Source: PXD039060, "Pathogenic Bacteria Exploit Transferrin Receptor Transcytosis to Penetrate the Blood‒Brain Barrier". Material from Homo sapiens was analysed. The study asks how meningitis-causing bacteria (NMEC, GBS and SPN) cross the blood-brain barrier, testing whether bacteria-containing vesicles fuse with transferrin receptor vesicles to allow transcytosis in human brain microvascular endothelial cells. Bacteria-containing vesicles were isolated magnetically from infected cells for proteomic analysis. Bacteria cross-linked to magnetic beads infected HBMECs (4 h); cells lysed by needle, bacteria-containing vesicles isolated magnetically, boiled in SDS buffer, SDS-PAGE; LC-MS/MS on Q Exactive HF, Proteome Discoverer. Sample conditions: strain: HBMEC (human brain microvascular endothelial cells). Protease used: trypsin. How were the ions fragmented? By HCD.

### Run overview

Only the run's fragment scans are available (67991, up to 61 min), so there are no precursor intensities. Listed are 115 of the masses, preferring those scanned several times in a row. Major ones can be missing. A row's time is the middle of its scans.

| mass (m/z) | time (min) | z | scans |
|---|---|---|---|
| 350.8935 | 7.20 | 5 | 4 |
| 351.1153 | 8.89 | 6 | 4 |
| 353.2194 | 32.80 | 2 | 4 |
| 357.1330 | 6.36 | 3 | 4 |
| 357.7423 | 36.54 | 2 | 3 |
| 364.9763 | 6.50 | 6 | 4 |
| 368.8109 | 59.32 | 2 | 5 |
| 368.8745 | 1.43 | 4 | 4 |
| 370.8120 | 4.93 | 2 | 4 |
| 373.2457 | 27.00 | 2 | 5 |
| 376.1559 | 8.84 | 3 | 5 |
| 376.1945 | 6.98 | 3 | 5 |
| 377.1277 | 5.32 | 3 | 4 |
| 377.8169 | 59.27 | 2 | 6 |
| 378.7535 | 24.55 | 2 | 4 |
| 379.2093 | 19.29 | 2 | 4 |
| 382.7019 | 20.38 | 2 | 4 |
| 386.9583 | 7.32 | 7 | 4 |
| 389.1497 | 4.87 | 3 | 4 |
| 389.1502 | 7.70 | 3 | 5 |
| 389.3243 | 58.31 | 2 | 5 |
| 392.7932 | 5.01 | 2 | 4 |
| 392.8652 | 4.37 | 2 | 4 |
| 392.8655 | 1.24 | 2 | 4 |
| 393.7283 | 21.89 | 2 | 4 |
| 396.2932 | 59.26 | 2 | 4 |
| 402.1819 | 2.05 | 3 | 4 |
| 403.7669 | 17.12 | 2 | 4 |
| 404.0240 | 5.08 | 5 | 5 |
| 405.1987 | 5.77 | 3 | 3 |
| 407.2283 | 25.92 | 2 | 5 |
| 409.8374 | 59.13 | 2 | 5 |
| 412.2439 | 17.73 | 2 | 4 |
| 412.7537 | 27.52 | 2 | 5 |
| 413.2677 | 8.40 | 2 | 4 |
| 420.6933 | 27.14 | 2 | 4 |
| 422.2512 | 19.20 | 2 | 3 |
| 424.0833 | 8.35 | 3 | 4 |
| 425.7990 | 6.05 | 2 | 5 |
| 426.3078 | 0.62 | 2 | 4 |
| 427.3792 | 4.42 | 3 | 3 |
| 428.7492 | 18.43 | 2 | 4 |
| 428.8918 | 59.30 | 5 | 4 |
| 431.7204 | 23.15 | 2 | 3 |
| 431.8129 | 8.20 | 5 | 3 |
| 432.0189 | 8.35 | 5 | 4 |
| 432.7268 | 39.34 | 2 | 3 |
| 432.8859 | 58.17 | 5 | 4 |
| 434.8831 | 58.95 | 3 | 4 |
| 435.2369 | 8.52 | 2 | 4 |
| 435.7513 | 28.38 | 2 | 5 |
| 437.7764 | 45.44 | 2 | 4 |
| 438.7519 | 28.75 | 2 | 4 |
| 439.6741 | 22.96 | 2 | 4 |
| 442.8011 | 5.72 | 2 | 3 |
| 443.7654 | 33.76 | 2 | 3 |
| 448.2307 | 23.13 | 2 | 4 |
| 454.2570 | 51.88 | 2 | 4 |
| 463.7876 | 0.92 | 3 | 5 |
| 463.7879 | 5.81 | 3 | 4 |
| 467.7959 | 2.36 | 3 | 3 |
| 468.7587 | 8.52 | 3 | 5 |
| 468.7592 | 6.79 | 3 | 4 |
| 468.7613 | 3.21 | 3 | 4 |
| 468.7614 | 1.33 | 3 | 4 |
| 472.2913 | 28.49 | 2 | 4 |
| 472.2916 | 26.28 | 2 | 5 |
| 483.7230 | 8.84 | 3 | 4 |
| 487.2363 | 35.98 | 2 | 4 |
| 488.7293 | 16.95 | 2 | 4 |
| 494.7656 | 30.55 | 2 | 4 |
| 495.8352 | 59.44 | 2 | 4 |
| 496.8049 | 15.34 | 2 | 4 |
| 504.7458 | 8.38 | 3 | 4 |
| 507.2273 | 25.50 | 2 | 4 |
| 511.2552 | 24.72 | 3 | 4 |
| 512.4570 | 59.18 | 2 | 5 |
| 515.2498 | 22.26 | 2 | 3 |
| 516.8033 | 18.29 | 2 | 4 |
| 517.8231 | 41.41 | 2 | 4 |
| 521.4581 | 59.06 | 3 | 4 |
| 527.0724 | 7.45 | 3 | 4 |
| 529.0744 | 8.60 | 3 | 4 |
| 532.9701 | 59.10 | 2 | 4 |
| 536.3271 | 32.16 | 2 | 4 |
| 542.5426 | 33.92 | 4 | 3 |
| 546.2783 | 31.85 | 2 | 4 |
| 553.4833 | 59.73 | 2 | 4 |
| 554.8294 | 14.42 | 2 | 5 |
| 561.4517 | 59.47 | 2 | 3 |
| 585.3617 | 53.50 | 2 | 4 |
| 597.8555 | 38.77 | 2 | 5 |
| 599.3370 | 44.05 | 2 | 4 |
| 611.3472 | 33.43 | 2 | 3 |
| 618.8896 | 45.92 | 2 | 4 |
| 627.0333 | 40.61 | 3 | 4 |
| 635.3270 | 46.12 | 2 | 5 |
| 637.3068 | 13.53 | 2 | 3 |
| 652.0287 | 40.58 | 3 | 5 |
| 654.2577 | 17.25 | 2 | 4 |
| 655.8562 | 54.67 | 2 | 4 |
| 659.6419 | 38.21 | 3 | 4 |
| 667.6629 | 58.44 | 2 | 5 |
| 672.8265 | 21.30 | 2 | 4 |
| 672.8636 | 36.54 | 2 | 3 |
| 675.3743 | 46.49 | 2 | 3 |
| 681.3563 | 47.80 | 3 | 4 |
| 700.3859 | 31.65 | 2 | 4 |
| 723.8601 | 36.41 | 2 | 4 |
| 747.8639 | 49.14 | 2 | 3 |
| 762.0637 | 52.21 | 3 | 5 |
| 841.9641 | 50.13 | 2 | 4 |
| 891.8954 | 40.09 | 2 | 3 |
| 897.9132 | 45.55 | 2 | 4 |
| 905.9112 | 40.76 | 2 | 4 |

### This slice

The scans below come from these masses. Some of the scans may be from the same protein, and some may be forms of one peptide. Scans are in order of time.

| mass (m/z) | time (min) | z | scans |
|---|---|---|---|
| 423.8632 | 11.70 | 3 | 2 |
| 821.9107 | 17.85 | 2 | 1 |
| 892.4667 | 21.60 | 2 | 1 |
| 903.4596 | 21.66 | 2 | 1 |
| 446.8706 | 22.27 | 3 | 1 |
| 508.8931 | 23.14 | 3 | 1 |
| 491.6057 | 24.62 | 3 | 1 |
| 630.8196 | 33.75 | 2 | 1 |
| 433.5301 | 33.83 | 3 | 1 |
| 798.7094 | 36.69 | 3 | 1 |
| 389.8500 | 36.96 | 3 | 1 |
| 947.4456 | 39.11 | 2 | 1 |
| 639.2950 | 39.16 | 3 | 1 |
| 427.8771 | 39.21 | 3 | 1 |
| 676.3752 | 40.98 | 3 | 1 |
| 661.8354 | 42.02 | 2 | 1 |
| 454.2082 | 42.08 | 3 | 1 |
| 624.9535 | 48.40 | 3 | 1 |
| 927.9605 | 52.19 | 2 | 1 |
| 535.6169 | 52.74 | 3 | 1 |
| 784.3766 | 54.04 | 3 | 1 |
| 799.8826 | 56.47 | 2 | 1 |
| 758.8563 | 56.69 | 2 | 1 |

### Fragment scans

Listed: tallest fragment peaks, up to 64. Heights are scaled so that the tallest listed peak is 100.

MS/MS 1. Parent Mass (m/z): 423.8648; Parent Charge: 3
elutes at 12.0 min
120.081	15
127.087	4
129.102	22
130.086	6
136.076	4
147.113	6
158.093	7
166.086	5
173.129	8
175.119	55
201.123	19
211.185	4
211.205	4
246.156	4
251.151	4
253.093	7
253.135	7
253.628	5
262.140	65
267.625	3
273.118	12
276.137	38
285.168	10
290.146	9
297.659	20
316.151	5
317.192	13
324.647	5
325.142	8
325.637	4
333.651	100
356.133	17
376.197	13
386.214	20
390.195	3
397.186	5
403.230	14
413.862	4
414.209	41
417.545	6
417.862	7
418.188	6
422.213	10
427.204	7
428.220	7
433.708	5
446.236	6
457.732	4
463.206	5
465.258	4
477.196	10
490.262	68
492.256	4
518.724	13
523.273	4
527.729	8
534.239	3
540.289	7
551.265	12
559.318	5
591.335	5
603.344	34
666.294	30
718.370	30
Likeliest peptide: SKEQAELEAAR + a calcium ion in place of two protons (+37.947 Da) (site open), 90%
Source protein: Plectin (PLEC, Q15149)
Peak labels: 175.119 [y1+] | 246.156 [y2+] | 317.192 [y3+] | 446.236 [y4+] | 559.318 [y5+] | 463.206 [y8++] | 527.729 [y9++] | 356.133 [b6++] | 477.196 [b8++] | 158.093 [y1-NH3+] | 428.220 [y4-H2O+] | 518.724 [y9-H2O++] | 417.862 [precursor-H2O+++] | 418.188 [precursor-NH3+++]

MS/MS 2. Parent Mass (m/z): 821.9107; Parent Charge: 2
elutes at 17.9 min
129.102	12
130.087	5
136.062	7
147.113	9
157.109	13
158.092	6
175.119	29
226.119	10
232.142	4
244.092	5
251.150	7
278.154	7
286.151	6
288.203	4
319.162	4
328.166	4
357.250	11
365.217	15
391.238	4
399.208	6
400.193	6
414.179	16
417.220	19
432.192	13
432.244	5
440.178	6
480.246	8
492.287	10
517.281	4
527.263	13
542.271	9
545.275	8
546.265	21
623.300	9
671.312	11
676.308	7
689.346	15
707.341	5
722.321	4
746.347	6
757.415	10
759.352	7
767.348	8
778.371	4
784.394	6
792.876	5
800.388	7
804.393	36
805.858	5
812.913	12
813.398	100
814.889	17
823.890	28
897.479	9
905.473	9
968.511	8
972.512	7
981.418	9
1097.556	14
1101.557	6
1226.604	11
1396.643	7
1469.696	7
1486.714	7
Likeliest peptide: RQQEELLAEENQR, 99%
Source protein: Plectin (PLEC, Q15149)
Peak labels: 175.119 [y1+] | 417.220 [y3+] | 546.265 [y4+] | 746.347 [y6+] | 972.512 [y8+] | 1101.557 [y9+] | 1486.714 [y12+] | 542.271 [b4+] | 671.312 [b5+] | 784.394 [b6+] | 897.479 [b7+] | 968.511 [b8+] | 1097.556 [b9+] | 1226.604 [b10+] | 157.109 [y1-H2O+] | 158.092 [y1-NH3+] | 286.151 [y2-NH3+] | 399.208 [y3-H2O+] | 400.193 [y3-NH3+] | 1469.696 [y12-NH3+] | 812.913 [precursor-H2O++] | 813.398 [precursor-NH3++] | 244.092 [EN internal]

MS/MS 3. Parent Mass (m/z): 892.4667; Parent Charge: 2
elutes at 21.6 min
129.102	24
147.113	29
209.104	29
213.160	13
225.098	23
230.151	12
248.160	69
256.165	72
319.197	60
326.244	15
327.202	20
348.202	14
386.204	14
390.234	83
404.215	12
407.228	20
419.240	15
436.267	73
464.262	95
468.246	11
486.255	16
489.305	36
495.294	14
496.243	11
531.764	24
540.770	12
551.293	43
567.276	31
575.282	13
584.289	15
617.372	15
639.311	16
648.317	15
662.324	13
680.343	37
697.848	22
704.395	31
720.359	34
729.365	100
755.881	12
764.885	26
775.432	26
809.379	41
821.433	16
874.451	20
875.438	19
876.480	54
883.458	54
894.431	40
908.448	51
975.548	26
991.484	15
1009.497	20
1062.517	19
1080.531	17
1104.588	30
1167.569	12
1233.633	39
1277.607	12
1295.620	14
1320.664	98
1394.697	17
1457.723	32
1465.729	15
Likeliest peptide: AALAHSEEVTASQVAATK, 99%
Source protein: Plectin (PLEC, Q15149)
Peak labels: 147.113 [y1+] | 248.160 [y2+] | 319.197 [y3+] | 390.234 [y4+] | 489.305 [y5+] | 704.395 [y7+] | 775.432 [y8+] | 876.480 [y9+] | 975.548 [y10+] | 1104.588 [y11+] | 1233.633 [y12+] | 1320.664 [y13+] | 1457.723 [y14+] | 729.365 [y14++] | 764.885 [y15++] | 821.433 [y16++] | 256.165 [b3+] | 327.202 [b4+] | 464.262 [b5+] | 551.293 [b6+] | 680.343 [b7+] | 809.379 [b8+] | 908.448 [b9+] | 1009.497 [b10+] | 1080.531 [b11+] | 540.770 [b11++] | 1167.569 [b12+] | 584.289 [b12++] | 1295.620 [b13+] | 648.317 [b13++] | 1394.697 [b14+] | 697.848 [b14++] | 1465.729 [b15+] | 129.102 [y1-H2O+] | 230.151 [y2-H2O+] | 720.359 [y14-H2O++] | 755.881 [y15-H2O++] | 662.324 [b7-H2O+] | 991.484 [b10-H2O+] | 496.243 [b10-H2O++] | 1062.517 [b11-H2O+] | 531.764 [b11-H2O++] | 575.282 [b12-H2O++] | 1277.607 [b13-H2O+] | 639.311 [b13-H2O++] | 436.267 [a5+] | 883.458 [precursor-H2O++] | 209.104 [AH internal] | 225.098 [HS internal] | 386.204 [ASQV internal]

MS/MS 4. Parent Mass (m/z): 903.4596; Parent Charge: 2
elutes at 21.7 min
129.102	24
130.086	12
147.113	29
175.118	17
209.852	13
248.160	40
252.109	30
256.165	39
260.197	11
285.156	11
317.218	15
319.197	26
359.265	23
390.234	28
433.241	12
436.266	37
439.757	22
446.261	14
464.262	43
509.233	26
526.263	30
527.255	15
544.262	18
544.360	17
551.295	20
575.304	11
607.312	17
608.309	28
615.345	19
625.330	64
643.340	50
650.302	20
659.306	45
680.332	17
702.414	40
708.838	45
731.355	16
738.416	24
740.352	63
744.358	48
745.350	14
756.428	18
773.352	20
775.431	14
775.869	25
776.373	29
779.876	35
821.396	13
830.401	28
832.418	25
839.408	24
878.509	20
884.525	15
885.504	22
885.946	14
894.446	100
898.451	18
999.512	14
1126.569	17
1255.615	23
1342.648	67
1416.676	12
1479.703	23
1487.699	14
Relative to scan 3, this peptide measures about 21.99 Da heavier. Recurring here: scan 3's b5+, b6+, b7+, y1+, y2+, y3+, y4+ and y8+. Shifted by that mass, divided by the ion's charge: scan 3's b13++ to 659.306, b14+ to 1416.676, b14++ to 708.838, b15+ to 1487.699, y11+ to 1126.569.
Likeliest peptide: AALAHSEEVTASQVAATK with a sodium ion in place of a proton (+21.982 Da) (unlocalised), 90%
Source protein: Plectin (PLEC, Q15149)
Peak labels: 147.113 [y1+] | 248.160 [y2+] | 319.197 [y3+] | 390.234 [y4+] | 775.431 [y8+] | 1126.569 [y11+] | 1255.615 [y12+] | 1342.648 [y13+] | 1479.703 [y14+] | 740.352 [y14++] | 775.869 [y15++] | 832.418 [y16++] | 256.165 [b3+] | 464.262 [b5+] | 551.295 [b6+] | 680.332 [b7+] | 659.306 [b13++] | 1416.676 [b14+] | 708.838 [b14++] | 1487.699 [b15+] | 744.358 [b15++] | 779.876 [b16++] | 830.401 [b17++] | 129.102 [y1-H2O+] | 130.086 [y1-NH3+] | 731.355 [y14-H2O++] | 650.302 [b13-H2O++] | 821.396 [b17-H2O++] | 436.266 [a5+] | 894.446 [precursor-H2O++] | 776.373 [y15++ 13C]

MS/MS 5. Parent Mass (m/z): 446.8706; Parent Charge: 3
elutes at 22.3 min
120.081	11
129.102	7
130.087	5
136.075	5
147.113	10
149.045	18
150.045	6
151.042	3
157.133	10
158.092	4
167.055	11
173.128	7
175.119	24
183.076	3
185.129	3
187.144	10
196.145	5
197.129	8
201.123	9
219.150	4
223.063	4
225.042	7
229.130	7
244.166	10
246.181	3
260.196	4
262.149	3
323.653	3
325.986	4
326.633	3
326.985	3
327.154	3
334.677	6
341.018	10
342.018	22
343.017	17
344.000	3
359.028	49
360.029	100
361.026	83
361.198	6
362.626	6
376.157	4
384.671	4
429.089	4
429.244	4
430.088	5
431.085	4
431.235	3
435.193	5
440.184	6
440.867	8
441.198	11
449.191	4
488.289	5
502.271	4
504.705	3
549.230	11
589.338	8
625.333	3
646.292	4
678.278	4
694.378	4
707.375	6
Likeliest peptide: QLAEEDLAQQR with a calcium ion in place of two protons (+37.947 Da) (unlocalised), 40% or something unlisted, 60%
Source protein: Plectin (PLEC, Q15149), if the peptide is right
Peak labels: 175.119 [y1+] | 431.235 [y3+] | 502.271 [y4+] | 384.671 [y6++] | 449.191 [y7++] | 549.230 [y9++] | 158.092 [y1-NH3+] | 376.157 [y6-NH3++] | 440.184 [y7-H2O++] | 504.705 [y8-H2O++] | 440.867 [precursor-H2O+++] | 441.198 [precursor-NH3+++]

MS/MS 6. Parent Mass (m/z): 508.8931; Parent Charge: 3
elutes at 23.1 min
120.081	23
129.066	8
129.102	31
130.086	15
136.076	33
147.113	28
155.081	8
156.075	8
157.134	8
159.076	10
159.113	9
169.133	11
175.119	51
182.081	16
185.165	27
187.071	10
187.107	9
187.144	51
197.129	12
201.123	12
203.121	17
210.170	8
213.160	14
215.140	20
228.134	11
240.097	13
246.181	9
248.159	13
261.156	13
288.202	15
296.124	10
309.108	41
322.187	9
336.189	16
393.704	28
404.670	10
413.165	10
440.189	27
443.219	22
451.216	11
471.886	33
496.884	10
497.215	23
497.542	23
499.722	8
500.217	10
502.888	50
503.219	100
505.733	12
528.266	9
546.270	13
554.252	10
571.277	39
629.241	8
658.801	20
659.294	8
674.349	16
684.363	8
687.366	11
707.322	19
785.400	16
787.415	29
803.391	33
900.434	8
Likeliest peptide: no reliable match

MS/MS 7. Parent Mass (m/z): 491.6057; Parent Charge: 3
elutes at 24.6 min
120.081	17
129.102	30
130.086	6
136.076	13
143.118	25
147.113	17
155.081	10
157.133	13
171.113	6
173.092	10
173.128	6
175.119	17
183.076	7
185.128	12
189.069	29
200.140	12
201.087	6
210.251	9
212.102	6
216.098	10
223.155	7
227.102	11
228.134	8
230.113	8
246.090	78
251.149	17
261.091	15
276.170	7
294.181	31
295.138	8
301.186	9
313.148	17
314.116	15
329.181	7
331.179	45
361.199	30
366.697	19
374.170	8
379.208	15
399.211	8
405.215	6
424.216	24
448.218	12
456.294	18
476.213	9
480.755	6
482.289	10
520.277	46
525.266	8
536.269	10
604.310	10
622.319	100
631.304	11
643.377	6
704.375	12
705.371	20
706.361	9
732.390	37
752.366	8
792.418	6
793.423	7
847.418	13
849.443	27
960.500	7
Likeliest peptide: IATGGIIDPVHSHR, 99%
Source protein: Plectin (PLEC, Q15149) (or a close relative)
Peak labels: 175.119 [y1+] | 399.211 [y3+] | 536.269 [y4+] | 732.390 [y6+] | 366.697 [y6++] | 847.418 [y7+] | 424.216 [y7++] | 960.500 [y8+] | 480.755 [y8++] | 185.128 [b2+] | 157.133 [a2+]

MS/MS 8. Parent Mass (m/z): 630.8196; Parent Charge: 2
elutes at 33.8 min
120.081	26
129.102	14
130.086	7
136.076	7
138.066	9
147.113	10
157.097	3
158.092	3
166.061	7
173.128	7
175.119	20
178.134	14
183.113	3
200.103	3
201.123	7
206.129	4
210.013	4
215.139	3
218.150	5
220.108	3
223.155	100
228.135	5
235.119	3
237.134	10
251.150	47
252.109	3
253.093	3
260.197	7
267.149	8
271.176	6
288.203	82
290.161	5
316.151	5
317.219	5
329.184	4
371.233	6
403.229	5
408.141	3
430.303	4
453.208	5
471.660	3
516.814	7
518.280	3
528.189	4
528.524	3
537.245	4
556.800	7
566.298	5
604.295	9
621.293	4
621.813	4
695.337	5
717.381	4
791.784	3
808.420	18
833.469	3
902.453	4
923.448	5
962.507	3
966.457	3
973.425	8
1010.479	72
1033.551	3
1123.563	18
Likeliest peptide: HISDLYEDLR, 99%
Source protein: Plectin (PLEC, Q15149)
Peak labels: 175.119 [y1+] | 288.203 [y2+] | 403.229 [y3+] | 695.337 [y5+] | 808.420 [y6+] | 923.448 [y7+] | 1010.479 [y8+] | 1123.563 [y9+] | 251.150 [b2+] | 453.208 [b4+] | 566.298 [b5+] | 973.425 [b8+] | 158.092 [y1-NH3+] | 271.176 [y2-NH3+] | 223.155 [a2+] | 621.813 [precursor-H2O++] | 173.128 [IS-CO internal] | 183.113 [IS-H2O internal] | 201.123 [IS internal] | 316.151 [ISD internal] | 408.141 [YED internal] | 136.076 [imm(Y)]

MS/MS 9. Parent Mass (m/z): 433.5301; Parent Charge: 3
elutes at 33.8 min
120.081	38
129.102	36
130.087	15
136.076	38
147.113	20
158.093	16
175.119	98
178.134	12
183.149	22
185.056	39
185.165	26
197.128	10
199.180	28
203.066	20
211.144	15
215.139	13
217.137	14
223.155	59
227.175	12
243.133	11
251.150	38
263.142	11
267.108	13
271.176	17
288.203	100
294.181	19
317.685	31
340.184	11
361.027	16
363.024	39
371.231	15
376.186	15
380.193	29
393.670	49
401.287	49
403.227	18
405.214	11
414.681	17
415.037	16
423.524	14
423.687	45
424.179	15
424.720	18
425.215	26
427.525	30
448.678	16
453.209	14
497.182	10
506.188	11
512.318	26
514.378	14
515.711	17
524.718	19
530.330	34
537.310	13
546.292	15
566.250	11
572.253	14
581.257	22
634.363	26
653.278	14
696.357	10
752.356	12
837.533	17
Compared with scan 8, this peptide measures about 37.94 Da heavier. Shared peaks include that scan's b2+, b4+, y1+, y2+ and y3+.
Likeliest peptide: HISDLYEDLR + a calcium ion in place of two protons (+37.947 Da) (site open), 90%
Source protein: Plectin (PLEC, Q15149)
Peak labels: 175.119 [y1+] | 288.203 [y2+] | 403.227 [y3+] | 423.687 [y6++] | 524.718 [y8++] | 581.257 [y9++] | 251.150 [b2+] | 453.209 [b4+] | 448.678 [b7++] | 506.188 [b8++] | 158.093 [y1-NH3+] | 271.176 [y2-NH3+] | 414.681 [y6-H2O++] | 515.711 [y8-H2O++] | 572.253 [y9-H2O++] | 497.182 [b8-H2O++] | 223.155 [a2+] | 425.215 [a4+] | 427.525 [precursor-H2O+++] | 136.076 [imm(Y)]

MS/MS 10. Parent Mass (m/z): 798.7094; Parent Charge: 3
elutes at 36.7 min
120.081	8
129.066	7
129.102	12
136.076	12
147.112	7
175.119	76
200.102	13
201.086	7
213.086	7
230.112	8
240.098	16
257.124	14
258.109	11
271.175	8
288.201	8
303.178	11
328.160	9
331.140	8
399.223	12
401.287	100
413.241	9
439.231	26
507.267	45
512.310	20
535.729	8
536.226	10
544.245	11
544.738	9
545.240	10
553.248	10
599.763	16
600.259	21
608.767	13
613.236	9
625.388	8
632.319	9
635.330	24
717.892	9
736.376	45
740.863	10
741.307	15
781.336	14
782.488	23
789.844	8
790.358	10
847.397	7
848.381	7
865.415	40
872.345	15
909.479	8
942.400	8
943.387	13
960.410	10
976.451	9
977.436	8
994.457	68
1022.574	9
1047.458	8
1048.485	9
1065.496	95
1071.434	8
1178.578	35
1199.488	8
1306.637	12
Likeliest peptide: QEDKEQMAQQLAEETQGFQR, 99%
Source protein: Plectin (PLEC, Q15149)
Peak labels: 175.119 [y1+] | 303.178 [y2+] | 507.267 [y4+] | 635.330 [y5+] | 736.376 [y6+] | 865.415 [y7+] | 994.457 [y8+] | 1065.496 [y9+] | 1178.578 [y10+] | 1306.637 [y11+] | 258.109 [b2+] | 960.410 [b8+] | 544.738 [b9++] | 608.767 [b10++] | 976.451 [y8-H2O+] | 977.436 [y8-NH3+] | 240.098 [b2-H2O+] | 741.307 [b6-NH3+] | 872.345 [b7-NH3+] | 942.400 [b8-H2O+] | 943.387 [b8-NH3+] | 1071.434 [b9-NH3+] | 535.729 [b9-H2O++] | 536.226 [b9-NH3++] | 599.763 [b10-H2O++] | 600.259 [b10-NH3++] | 230.112 [a2+] | 200.102 [AQ internal] | 201.086 [AE internal] | 257.124 [QQ internal] | 328.160 [AQQ internal] | 120.081 [imm(F)] | 545.240 [b9++ 13C]

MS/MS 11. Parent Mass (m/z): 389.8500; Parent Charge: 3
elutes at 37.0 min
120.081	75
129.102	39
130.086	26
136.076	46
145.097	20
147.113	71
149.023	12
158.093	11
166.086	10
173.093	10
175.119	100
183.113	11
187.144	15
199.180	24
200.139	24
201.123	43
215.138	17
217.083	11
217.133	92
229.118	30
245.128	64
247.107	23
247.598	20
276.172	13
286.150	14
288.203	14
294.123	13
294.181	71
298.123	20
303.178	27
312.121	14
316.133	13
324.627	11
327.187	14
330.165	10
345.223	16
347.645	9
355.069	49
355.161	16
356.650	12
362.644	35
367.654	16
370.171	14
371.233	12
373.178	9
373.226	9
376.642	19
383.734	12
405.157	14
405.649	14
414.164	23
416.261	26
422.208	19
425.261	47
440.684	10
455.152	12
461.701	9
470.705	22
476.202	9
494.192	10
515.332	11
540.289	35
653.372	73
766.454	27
Likeliest peptide: NLLDEELQR, carrying a calcium ion in place of two protons (+37.947 Da) at an undetermined site, 90%
Source protein: Plectin (PLEC, Q15149)
Peak labels: 175.119 [y1+] | 303.178 [y2+] | 416.261 [y3+] | 414.164 [y6++] | 470.705 [y7++] | 494.192 [b4+] | 158.093 [y1-NH3+] | 286.150 [y2-NH3+] | 405.157 [y6-H2O++] | 405.649 [y6-NH3++] | 461.701 [y7-H2O++] | 200.139 [a2+]

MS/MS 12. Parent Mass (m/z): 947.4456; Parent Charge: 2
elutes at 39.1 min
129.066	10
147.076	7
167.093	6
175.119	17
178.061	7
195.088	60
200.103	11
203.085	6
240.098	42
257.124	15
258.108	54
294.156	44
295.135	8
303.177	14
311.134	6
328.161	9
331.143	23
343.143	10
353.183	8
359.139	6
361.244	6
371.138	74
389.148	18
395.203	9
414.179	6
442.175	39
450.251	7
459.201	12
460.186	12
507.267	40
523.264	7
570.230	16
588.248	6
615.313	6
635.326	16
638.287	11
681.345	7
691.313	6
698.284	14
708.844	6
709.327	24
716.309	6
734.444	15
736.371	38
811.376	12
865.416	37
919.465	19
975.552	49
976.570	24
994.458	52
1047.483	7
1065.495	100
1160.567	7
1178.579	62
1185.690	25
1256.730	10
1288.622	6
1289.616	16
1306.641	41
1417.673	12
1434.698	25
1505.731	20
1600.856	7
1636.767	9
Relative to scan 10, this peptide measures about 500.23 Da lighter. Recurring here: scan 10's y4+, y5+, y6+, y7+, y8+, y9+, y10+ and y11+. Shifted by that mass: scan 10's b8+ to 460.186 (b4+ here).
Likeliest peptide: EQMAQQLAEETQGFQR, 99%
Source protein: Plectin (PLEC, Q15149)
Peak labels: 175.119 [y1+] | 303.177 [y2+] | 450.251 [y3+] | 507.267 [y4+] | 635.326 [y5+] | 736.371 [y6+] | 865.416 [y7+] | 994.458 [y8+] | 1065.495 [y9+] | 1178.579 [y10+] | 1306.641 [y11+] | 1434.698 [y12+] | 1505.731 [y13+] | 1636.767 [y14+] | 258.108 [b2+] | 389.148 [b3+] | 460.186 [b4+] | 588.248 [b5+] | 716.309 [b6+] | 1047.483 [y9-H2O+] | 1160.567 [y10-H2O+] | 1288.622 [y11-H2O+] | 1289.616 [y11-NH3+] | 1417.673 [y12-NH3+] | 708.844 [y12-H2O++] | 240.098 [b2-H2O+] | 371.138 [b3-H2O+] | 442.175 [b4-H2O+] | 570.230 [b5-H2O+] | 811.376 [b7-H2O+] | 200.103 [AQ internal] | 203.085 [MA internal] | 257.124 [QQ internal] | 328.161 [AQQ internal] | 331.143 [QMA internal] | 459.201 [QMAQ internal]
Apparently also in the isolation window: GHVTQDAPIPGSPLYTIK, charge 2, m/z 947.51; its peaks: 195.088 [b2+] | 294.156 [b3+] | 361.244 [y3+] | 395.203 [b4+] | 523.264 [b5+] | 638.287 [b6+] | 709.327 [b7+] | 734.444 [y6+] | 919.465 [b9+] | 975.552 [y9+] | 1185.690 [y11+] | 1256.730 [y12+] | 1600.856 [y15+]

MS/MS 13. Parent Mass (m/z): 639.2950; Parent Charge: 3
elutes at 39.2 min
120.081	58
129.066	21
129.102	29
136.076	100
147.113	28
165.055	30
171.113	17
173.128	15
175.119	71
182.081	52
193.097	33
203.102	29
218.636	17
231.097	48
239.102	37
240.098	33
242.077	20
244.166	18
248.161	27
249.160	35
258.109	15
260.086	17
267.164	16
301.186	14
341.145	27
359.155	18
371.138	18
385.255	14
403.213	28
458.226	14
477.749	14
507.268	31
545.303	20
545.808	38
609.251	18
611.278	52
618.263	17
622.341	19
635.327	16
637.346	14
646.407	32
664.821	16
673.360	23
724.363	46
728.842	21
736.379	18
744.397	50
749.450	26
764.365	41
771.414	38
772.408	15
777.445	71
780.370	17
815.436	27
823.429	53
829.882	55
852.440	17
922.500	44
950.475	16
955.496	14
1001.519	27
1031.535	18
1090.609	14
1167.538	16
Relative to scan 12, the neutral mass is about 21.99 Da heavier. Recurring here: scan 12's b2+, y1+, y4+, y5+ and y6+.
Likeliest peptide: EQMAQQLAEETQGFQR + a sodium ion in place of a proton (+21.982 Da) (site open), 90%
Source protein: Plectin (PLEC, Q15149)
Peak labels: 175.119 [y1+] | 507.268 [y4+] | 635.327 [y5+] | 736.379 [y6+] | 664.821 [y11++] | 728.842 [y12++] | 764.365 [y13++] | 829.882 [y14++] | 258.109 [b2+] | 240.098 [b2-H2O+] | 371.138 [b3-H2O+] | 341.145 [ETQ-H2O internal] | 359.155 [ETQ internal] | 120.081 [imm(F)]

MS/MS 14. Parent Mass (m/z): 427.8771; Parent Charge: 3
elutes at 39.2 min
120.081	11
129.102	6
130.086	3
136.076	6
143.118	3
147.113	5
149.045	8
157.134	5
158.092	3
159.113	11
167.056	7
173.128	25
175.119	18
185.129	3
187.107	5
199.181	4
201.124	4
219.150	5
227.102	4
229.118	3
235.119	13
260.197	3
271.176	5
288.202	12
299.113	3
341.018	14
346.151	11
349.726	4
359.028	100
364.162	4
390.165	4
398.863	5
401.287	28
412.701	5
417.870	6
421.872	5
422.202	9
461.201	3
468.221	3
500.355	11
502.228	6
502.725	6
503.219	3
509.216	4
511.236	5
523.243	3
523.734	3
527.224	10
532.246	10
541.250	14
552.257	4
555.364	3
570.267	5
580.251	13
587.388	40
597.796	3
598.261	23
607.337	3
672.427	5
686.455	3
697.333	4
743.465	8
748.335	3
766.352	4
Likeliest peptide: SIQEELQQLR + a calcium ion in place of two protons (+37.947 Da) (site open), 90%
Source protein: Plectin (PLEC, Q15149)
Peak labels: 175.119 [y1+] | 288.202 [y2+] | 412.701 [y6++] | 541.250 [y8++] | 597.796 [y9++] | 398.863 [y9+++] | 201.124 [b2+] | 158.092 [y1-NH3+] | 271.176 [y2-NH3+] | 468.221 [y7-H2O++] | 532.246 [y8-H2O++] | 173.128 [a2+] | 421.872 [precursor-H2O+++] | 422.202 [precursor-NH3+++]

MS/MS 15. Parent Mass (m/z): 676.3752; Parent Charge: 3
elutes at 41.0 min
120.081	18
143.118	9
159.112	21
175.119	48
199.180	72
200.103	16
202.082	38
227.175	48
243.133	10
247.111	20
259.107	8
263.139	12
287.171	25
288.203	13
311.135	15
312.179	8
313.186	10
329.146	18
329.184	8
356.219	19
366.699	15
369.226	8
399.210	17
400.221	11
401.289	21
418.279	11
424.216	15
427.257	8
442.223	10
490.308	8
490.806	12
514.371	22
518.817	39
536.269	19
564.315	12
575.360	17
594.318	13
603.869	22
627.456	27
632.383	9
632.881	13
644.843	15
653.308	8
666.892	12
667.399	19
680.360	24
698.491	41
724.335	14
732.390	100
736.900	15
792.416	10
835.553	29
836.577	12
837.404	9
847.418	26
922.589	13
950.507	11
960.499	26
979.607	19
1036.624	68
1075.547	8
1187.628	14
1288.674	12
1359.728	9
Against scan 7, this peptide measures about 554.31 Da heavier. The peaks in common include scan 7's y1+, y3+, y4+, y6+, y6++, y7+, y7++ and y8+.
Likeliest peptide: LLEAQIATGGIIDPVHSHR, 99%
Source protein: Plectin (PLEC, Q15149) (or a close relative)
Peak labels: 175.119 [y1+] | 312.179 [y2+] | 399.210 [y3+] | 536.269 [y4+] | 732.390 [y6+] | 366.699 [y6++] | 847.418 [y7+] | 424.216 [y7++] | 960.499 [y8+] | 1187.628 [y11+] | 594.318 [y11++] | 1288.674 [y12+] | 644.843 [y12++] | 1359.728 [y13+] | 680.360 [y13++] | 736.900 [y14++] | 227.175 [b2+] | 356.219 [b3+] | 427.257 [b4+] | 792.416 [y15-NH3++] | 199.180 [a2+] | 200.103 [AQ internal] | 243.133 [LE internal] | 311.135 [EAQ-H2O internal] | 313.186 [AQI internal] | 329.146 [EAQ internal] | 329.184 [TGGI internal]
Apparently also in the isolation window: SGGLGGSHALLLLR, charge 2, m/z 675.90; its peaks: 202.082 [b3+] | 288.203 [y2+] | 401.289 [y3+] | 514.371 [y4+] | 627.456 [y5+] | 698.491 [y6+] | 724.335 [b9+] | 835.553 [y7+] | 922.589 [y8+] | 950.507 [b11+] | 979.607 [y9+] | 1036.624 [y10+]

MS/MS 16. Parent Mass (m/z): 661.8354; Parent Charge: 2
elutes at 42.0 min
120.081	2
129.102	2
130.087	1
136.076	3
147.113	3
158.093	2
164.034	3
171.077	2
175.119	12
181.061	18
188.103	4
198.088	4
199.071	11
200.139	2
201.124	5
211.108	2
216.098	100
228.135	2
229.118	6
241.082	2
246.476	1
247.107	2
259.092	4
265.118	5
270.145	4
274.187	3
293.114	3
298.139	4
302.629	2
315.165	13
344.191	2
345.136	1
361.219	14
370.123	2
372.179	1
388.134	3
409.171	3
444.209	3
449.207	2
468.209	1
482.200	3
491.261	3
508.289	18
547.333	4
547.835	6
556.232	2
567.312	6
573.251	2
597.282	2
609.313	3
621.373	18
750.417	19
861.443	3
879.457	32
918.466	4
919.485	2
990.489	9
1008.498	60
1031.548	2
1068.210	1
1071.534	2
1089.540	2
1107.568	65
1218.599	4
Likeliest peptide: SQVEEELFSVR, 99%
Source protein: Plectin (PLEC, Q15149)
Peak labels: 175.119 [y1+] | 274.187 [y2+] | 361.219 [y3+] | 508.289 [y4+] | 621.373 [y5+] | 750.417 [y6+] | 879.457 [y7+] | 1008.498 [y8+] | 1107.568 [y9+] | 216.098 [b2+] | 315.165 [b3+] | 444.209 [b4+] | 573.251 [b5+] | 158.093 [y1-NH3+] | 344.191 [y3-NH3+] | 491.261 [y4-NH3+] | 861.443 [y7-H2O+] | 990.489 [y8-H2O+] | 1218.599 [y10-NH3+] | 609.313 [y10-H2O++] | 198.088 [b2-H2O+] | 199.071 [b2-NH3+] | 298.139 [b3-NH3+] | 188.103 [a2+] | 200.139 [QV-CO internal] | 201.124 [VE-CO internal] | 211.108 [VE-H2O internal] | 228.135 [QV internal] | 229.118 [VE internal] | 241.082 [EE-H2O internal] | 259.092 [EE internal] | 370.123 [EEE-H2O internal] | 372.179 [EEL internal] | 388.134 [EEE internal] | 120.081 [imm(F)]

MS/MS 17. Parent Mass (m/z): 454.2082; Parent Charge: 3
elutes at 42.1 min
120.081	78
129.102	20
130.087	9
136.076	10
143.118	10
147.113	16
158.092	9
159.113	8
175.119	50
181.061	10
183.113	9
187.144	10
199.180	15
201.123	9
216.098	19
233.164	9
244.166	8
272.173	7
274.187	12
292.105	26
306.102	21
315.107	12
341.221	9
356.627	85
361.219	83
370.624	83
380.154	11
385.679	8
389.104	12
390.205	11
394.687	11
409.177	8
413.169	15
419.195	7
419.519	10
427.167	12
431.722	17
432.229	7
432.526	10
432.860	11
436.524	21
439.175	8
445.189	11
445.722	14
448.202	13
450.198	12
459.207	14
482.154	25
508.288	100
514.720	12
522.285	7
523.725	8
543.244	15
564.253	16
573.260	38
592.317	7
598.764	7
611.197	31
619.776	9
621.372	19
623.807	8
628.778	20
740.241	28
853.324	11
Compared with scan 16, the neutral mass is about 37.95 Da heavier. Recurring here: scan 16's b2+, y1+, y2+, y3+, y4+ and y5+.
Likeliest peptide: SQVEEELFSVR and a calcium ion in place of two protons (+37.947 Da), position not fixed by the fragments, 90%
Source protein: Plectin (PLEC, Q15149)
Peak labels: 175.119 [y1+] | 274.187 [y2+] | 361.219 [y3+] | 508.288 [y4+] | 621.372 [y5+] | 394.687 [y6++] | 459.207 [y7++] | 523.725 [y8++] | 216.098 [b2+] | 740.241 [b6+] | 853.324 [b7+] | 158.092 [y1-NH3+] | 385.679 [y6-H2O++] | 450.198 [y7-H2O++] | 514.720 [y8-H2O++] | 564.253 [y9-H2O++] | 628.778 [y10-NH3++] | 448.202 [precursor-H2O+++] | 120.081 [imm(F)]

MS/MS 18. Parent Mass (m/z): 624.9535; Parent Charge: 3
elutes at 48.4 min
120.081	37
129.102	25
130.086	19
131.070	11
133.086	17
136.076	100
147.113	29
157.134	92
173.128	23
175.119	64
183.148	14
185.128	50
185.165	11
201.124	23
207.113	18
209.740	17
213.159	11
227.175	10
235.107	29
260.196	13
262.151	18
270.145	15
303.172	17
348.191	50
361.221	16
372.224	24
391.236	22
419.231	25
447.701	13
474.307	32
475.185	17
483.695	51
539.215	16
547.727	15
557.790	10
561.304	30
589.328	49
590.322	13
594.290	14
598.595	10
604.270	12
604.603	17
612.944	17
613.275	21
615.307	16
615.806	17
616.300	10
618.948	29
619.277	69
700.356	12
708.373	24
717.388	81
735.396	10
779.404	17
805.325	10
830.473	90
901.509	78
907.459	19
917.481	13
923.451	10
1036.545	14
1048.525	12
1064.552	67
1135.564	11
Likeliest peptide: QTNLENLDQAFSVAER with a calcium ion in place of two protons (+37.947 Da) (unlocalised), 40% or something unlisted, 60%
Source protein: Plectin (PLEC, Q15149), if the peptide is right
Peak labels: 175.119 [y1+] | 561.304 [y5+] | 708.373 [y6+] | 779.404 [y7+] | 907.459 [y8+] | 1135.564 [y10+] | 616.300 [y11-H2O++] | 618.948 [precursor-H2O+++] | 619.277 [precursor-NH3+++] | 120.081 [imm(F)]

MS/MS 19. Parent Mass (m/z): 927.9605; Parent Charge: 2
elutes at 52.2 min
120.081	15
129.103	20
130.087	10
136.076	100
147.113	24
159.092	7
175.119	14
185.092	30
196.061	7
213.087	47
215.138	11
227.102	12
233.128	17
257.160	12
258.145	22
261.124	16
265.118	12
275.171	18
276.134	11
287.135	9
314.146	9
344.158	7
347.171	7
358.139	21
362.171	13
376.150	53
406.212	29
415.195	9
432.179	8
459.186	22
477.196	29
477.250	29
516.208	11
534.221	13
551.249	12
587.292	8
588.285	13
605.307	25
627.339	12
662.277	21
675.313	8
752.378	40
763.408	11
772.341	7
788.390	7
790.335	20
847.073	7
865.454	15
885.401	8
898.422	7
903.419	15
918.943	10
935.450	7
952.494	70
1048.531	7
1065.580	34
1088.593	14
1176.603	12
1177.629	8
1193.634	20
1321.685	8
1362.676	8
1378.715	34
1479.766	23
Likeliest peptide: DPYTGQQISLFQAMQK, 99%
Source protein: Plectin (PLEC, Q15149) (or a close relative)
Peak labels: 147.113 [y1+] | 275.171 [y2+] | 406.212 [y3+] | 477.250 [y4+] | 605.307 [y5+] | 752.378 [y6+] | 865.454 [y7+] | 952.494 [y8+] | 1065.580 [y9+] | 1193.634 [y10+] | 1321.685 [y11+] | 1378.715 [y12+] | 1479.766 [y13+] | 213.087 [b2+] | 376.150 [b3+] | 477.196 [b4+] | 534.221 [b5+] | 662.277 [b6+] | 790.335 [b7+] | 903.419 [b8+] | 129.103 [y1-H2O+] | 130.087 [y1-NH3+] | 257.160 [y2-H2O+] | 258.145 [y2-NH3+] | 588.285 [y5-NH3+] | 1176.603 [y10-NH3+] | 358.139 [b3-H2O+] | 459.186 [b4-H2O+] | 516.208 [b5-H2O+] | 185.092 [a2+] | 918.943 [precursor-H2O++] | 233.128 [PY-CO internal] | 261.124 [PY internal] | 265.118 [YT internal] | 276.134 [FQ internal] | 287.135 [TGQ internal] | 314.146 [GQQ internal] | 344.158 [PYT-H2O internal] | 347.171 [FQA internal] | 362.171 [PYT internal] | 415.195 [TGQQ internal] | 675.313 [PYTGQQ internal] | 120.081 [imm(F)] | 136.076 [imm(Y)]

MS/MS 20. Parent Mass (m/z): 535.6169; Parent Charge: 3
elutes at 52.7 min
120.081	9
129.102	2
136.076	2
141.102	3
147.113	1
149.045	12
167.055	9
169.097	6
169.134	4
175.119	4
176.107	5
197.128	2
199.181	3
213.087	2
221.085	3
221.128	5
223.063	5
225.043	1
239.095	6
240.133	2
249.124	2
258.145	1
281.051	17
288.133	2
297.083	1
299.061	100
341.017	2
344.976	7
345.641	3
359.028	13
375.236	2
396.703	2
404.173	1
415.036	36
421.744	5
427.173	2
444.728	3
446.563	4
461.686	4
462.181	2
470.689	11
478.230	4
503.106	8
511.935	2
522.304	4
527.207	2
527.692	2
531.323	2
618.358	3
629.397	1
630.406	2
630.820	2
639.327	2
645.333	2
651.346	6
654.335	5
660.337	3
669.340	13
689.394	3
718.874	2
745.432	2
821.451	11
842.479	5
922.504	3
Likeliest peptide: APVPASELLASGVLSR and a calcium ion in place of two protons (+37.947 Da), position not fixed by the fragments, 40% or something unlisted, 60%
Source protein: Plectin (PLEC, Q15149), if the peptide is right
Peak labels: 175.119 [y1+] | 375.236 [y3+] | 531.323 [y5+] | 618.358 [y6+] | 689.394 [y7+] | 669.340 [y13++] | 446.563 [y13+++] | 718.874 [y14++] | 511.935 [y15+++] | 169.097 [b2+] | 660.337 [y13-H2O++] | 141.102 [a2+]

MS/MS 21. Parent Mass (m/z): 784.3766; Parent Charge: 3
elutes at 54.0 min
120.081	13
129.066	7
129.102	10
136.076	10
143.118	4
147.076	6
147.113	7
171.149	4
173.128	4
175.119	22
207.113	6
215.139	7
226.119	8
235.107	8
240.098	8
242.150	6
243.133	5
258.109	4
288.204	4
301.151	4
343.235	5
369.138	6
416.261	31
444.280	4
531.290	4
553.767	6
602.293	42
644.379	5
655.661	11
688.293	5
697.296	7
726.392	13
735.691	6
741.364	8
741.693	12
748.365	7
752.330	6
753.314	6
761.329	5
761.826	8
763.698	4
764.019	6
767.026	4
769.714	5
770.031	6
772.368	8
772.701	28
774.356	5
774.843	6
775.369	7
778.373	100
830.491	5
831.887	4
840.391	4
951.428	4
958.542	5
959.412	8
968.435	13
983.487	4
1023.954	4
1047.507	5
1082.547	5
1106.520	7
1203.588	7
Likeliest peptide: EQELQQTLQQEQSVLDQLR with a calcium ion in place of two protons (+37.947 Da) (unlocalised), 40% or something unlisted, 60%
Source protein: Plectin (PLEC, Q15149), if the peptide is right
Peak labels: 175.119 [y1+] | 288.204 [y2+] | 416.261 [y3+] | 531.290 [y4+] | 644.379 [y5+] | 958.542 [y8+] | 655.661 [y16+++] | 1047.507 [y17++] | 741.364 [y18+++] | 258.109 [b2+] | 240.098 [b2-H2O+] | 369.138 [b3-H2O+] | 778.373 [precursor-H2O+++] | 741.693 [y18+++ 13C]

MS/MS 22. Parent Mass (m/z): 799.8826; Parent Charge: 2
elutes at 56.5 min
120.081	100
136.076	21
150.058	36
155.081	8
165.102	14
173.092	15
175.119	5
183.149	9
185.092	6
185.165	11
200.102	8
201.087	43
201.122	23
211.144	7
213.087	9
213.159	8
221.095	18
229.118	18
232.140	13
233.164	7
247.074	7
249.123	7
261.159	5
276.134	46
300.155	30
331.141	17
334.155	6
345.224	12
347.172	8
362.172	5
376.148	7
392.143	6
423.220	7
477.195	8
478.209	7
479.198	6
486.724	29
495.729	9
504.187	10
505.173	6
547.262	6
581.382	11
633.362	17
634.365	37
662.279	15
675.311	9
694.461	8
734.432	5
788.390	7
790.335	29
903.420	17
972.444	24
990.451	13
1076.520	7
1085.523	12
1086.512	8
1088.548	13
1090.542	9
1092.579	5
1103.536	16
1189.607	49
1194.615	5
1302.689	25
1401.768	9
Relative to scan 19, the neutral mass is about 256.16 Da lighter. Shared peaks include scan 19's b2+, b3+, b4+, b6+, b7+ and b8+. Moved by the same mass: scan 19's y3+ to 150.058 (y1+ here), y4+ to 221.095 (y2+ here).
Likeliest peptide: DPYTGQQISLFQAM, 99%
Source protein: Plectin (PLEC, Q15149) (or a close relative)
Peak labels: 150.058 [y1+] | 221.095 [y2+] | 213.087 [b2+] | 376.148 [b3+] | 477.195 [b4+] | 662.279 [b6+] | 790.335 [b7+] | 903.420 [b8+] | 990.451 [b9+] | 1103.536 [b10+] | 331.141 [y3-H2O+] | 478.209 [y4-H2O+] | 479.198 [y4-NH3+] | 972.444 [b9-H2O+] | 1085.523 [b10-H2O+] | 1086.512 [b10-NH3+] | 185.092 [a2+] | 347.172 [FQA internal] | 362.172 [PYT internal] | 675.311 [PYTGQQ internal] | 120.081 [imm(F)] | 136.076 [imm(Y)]

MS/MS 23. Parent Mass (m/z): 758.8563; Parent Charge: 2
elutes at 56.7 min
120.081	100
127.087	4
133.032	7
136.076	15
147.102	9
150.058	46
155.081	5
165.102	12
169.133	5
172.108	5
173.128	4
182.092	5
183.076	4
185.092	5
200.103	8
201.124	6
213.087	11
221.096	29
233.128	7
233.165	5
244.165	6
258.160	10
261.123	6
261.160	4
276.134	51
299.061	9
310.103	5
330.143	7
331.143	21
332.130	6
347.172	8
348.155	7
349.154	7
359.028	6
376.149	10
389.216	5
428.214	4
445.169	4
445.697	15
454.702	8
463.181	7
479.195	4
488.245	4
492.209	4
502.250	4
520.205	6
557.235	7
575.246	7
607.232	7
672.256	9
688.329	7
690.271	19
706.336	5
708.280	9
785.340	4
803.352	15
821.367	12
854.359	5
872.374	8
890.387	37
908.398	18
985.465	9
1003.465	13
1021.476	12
Likeliest peptide: DPYSGSTISLFQAM, 99%
Source protein: Plectin (PLEC, Q15149)
Peak labels: 150.058 [y1+] | 221.096 [y2+] | 349.154 [y3+] | 213.087 [b2+] | 376.149 [b3+] | 463.181 [b4+] | 520.205 [b5+] | 607.232 [b6+] | 708.280 [b7+] | 821.367 [b8+] | 908.398 [b9+] | 1021.476 [b10+] | 331.143 [y3-H2O+] | 332.130 [y3-NH3+] | 479.195 [y4-NH3+] | 445.169 [b4-H2O+] | 690.271 [b7-H2O+] | 803.352 [b8-H2O+] | 890.387 [b9-H2O+] | 1003.465 [b10-H2O+] | 185.092 [a2+] | 348.155 [a3+] | 492.209 [a5+] | 172.108 [QA-CO internal] | 173.128 [IS-CO internal] | 200.103 [QA internal] | 201.124 [IS internal] | 233.128 [PY-CO internal] | 233.165 [LF-CO internal] | 261.123 [PY internal] | 261.160 [LF internal] | 276.134 [FQ internal] | 347.172 [FQA internal] | 389.216 [LFQ internal] | 120.081 [imm(F)] | 136.076 [imm(Y)]

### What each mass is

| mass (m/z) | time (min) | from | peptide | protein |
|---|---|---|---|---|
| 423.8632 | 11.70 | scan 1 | SKEQAELEAAR and a calcium ion in place of two protons (+37.947 Da), position not fixed by the fragments | PLEC |
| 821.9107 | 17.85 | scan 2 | RQQEELLAEENQR | PLEC |
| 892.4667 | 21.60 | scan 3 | AALAHSEEVTASQVAATK | PLEC |
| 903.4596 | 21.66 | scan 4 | AALAHSEEVTASQVAATK with a sodium ion in place of a proton (+21.982 Da); the site is not settled | PLEC |
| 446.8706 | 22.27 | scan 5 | QLAEEDLAQQR + a calcium ion in place of two protons (+37.947 Da) (site open) (only a guess) | PLEC, if the peptide is right |
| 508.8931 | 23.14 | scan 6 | no label | - |
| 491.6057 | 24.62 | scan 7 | IATGGIIDPVHSHR | PLEC (or a close relative) |
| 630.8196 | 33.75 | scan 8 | HISDLYEDLR | PLEC |
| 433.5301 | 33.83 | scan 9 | HISDLYEDLR + a calcium ion in place of two protons (+37.947 Da) (site open) | PLEC |
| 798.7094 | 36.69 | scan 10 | QEDKEQMAQQLAEETQGFQR | PLEC |
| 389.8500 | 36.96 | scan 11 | NLLDEELQR + a calcium ion in place of two protons (+37.947 Da) (site open) | PLEC |
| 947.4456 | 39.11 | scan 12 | EQMAQQLAEETQGFQR | PLEC |
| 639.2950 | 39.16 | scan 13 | EQMAQQLAEETQGFQR with a sodium ion in place of a proton (+21.982 Da); the site is not settled | PLEC |
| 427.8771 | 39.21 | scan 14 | SIQEELQQLR plus a calcium ion in place of two protons (+37.947 Da), site not determined | PLEC |
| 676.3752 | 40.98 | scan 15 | LLEAQIATGGIIDPVHSHR | PLEC (or a close relative) |
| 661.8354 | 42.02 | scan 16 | SQVEEELFSVR | PLEC |
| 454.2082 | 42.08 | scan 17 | SQVEEELFSVR plus a calcium ion in place of two protons (+37.947 Da), site not determined | PLEC |
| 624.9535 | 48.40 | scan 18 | QTNLENLDQAFSVAER, carrying a calcium ion in place of two protons (+37.947 Da) at an undetermined site (only a guess) | PLEC, if the peptide is right |
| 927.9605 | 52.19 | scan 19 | DPYTGQQISLFQAMQK | PLEC (or a close relative) |
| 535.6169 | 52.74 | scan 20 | APVPASELLASGVLSR + a calcium ion in place of two protons (+37.947 Da) (site open) (only a guess) | PLEC, if the peptide is right |
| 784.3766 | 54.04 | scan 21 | EQELQQTLQQEQSVLDQLR plus a calcium ion in place of two protons (+37.947 Da), site not determined (only a guess) | PLEC, if the peptide is right |
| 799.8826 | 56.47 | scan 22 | DPYTGQQISLFQAM | PLEC (or a close relative) |
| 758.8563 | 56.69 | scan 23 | DPYSGSTISLFQAM | PLEC |

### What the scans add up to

- Scans 1, 2, 3, 4, 7, 8, 9, 10, 11, 12, 13, 14, 15, 16, 17, 19, 22 and 23: 14 peptides of Plectin (PLEC, Q15149). These scans cover residues 199-208, 1554-1563, 2098-2108, 2340-2348, 2361-2371, 2484-2503, 2718-2730, 2744-2761, 2916-2931, 3575-3588 and 3601-3619 of its 4684 residues. 4 of the peptides could also come from a close relative. Scans 5, 18, 20 and 21 may belong here too.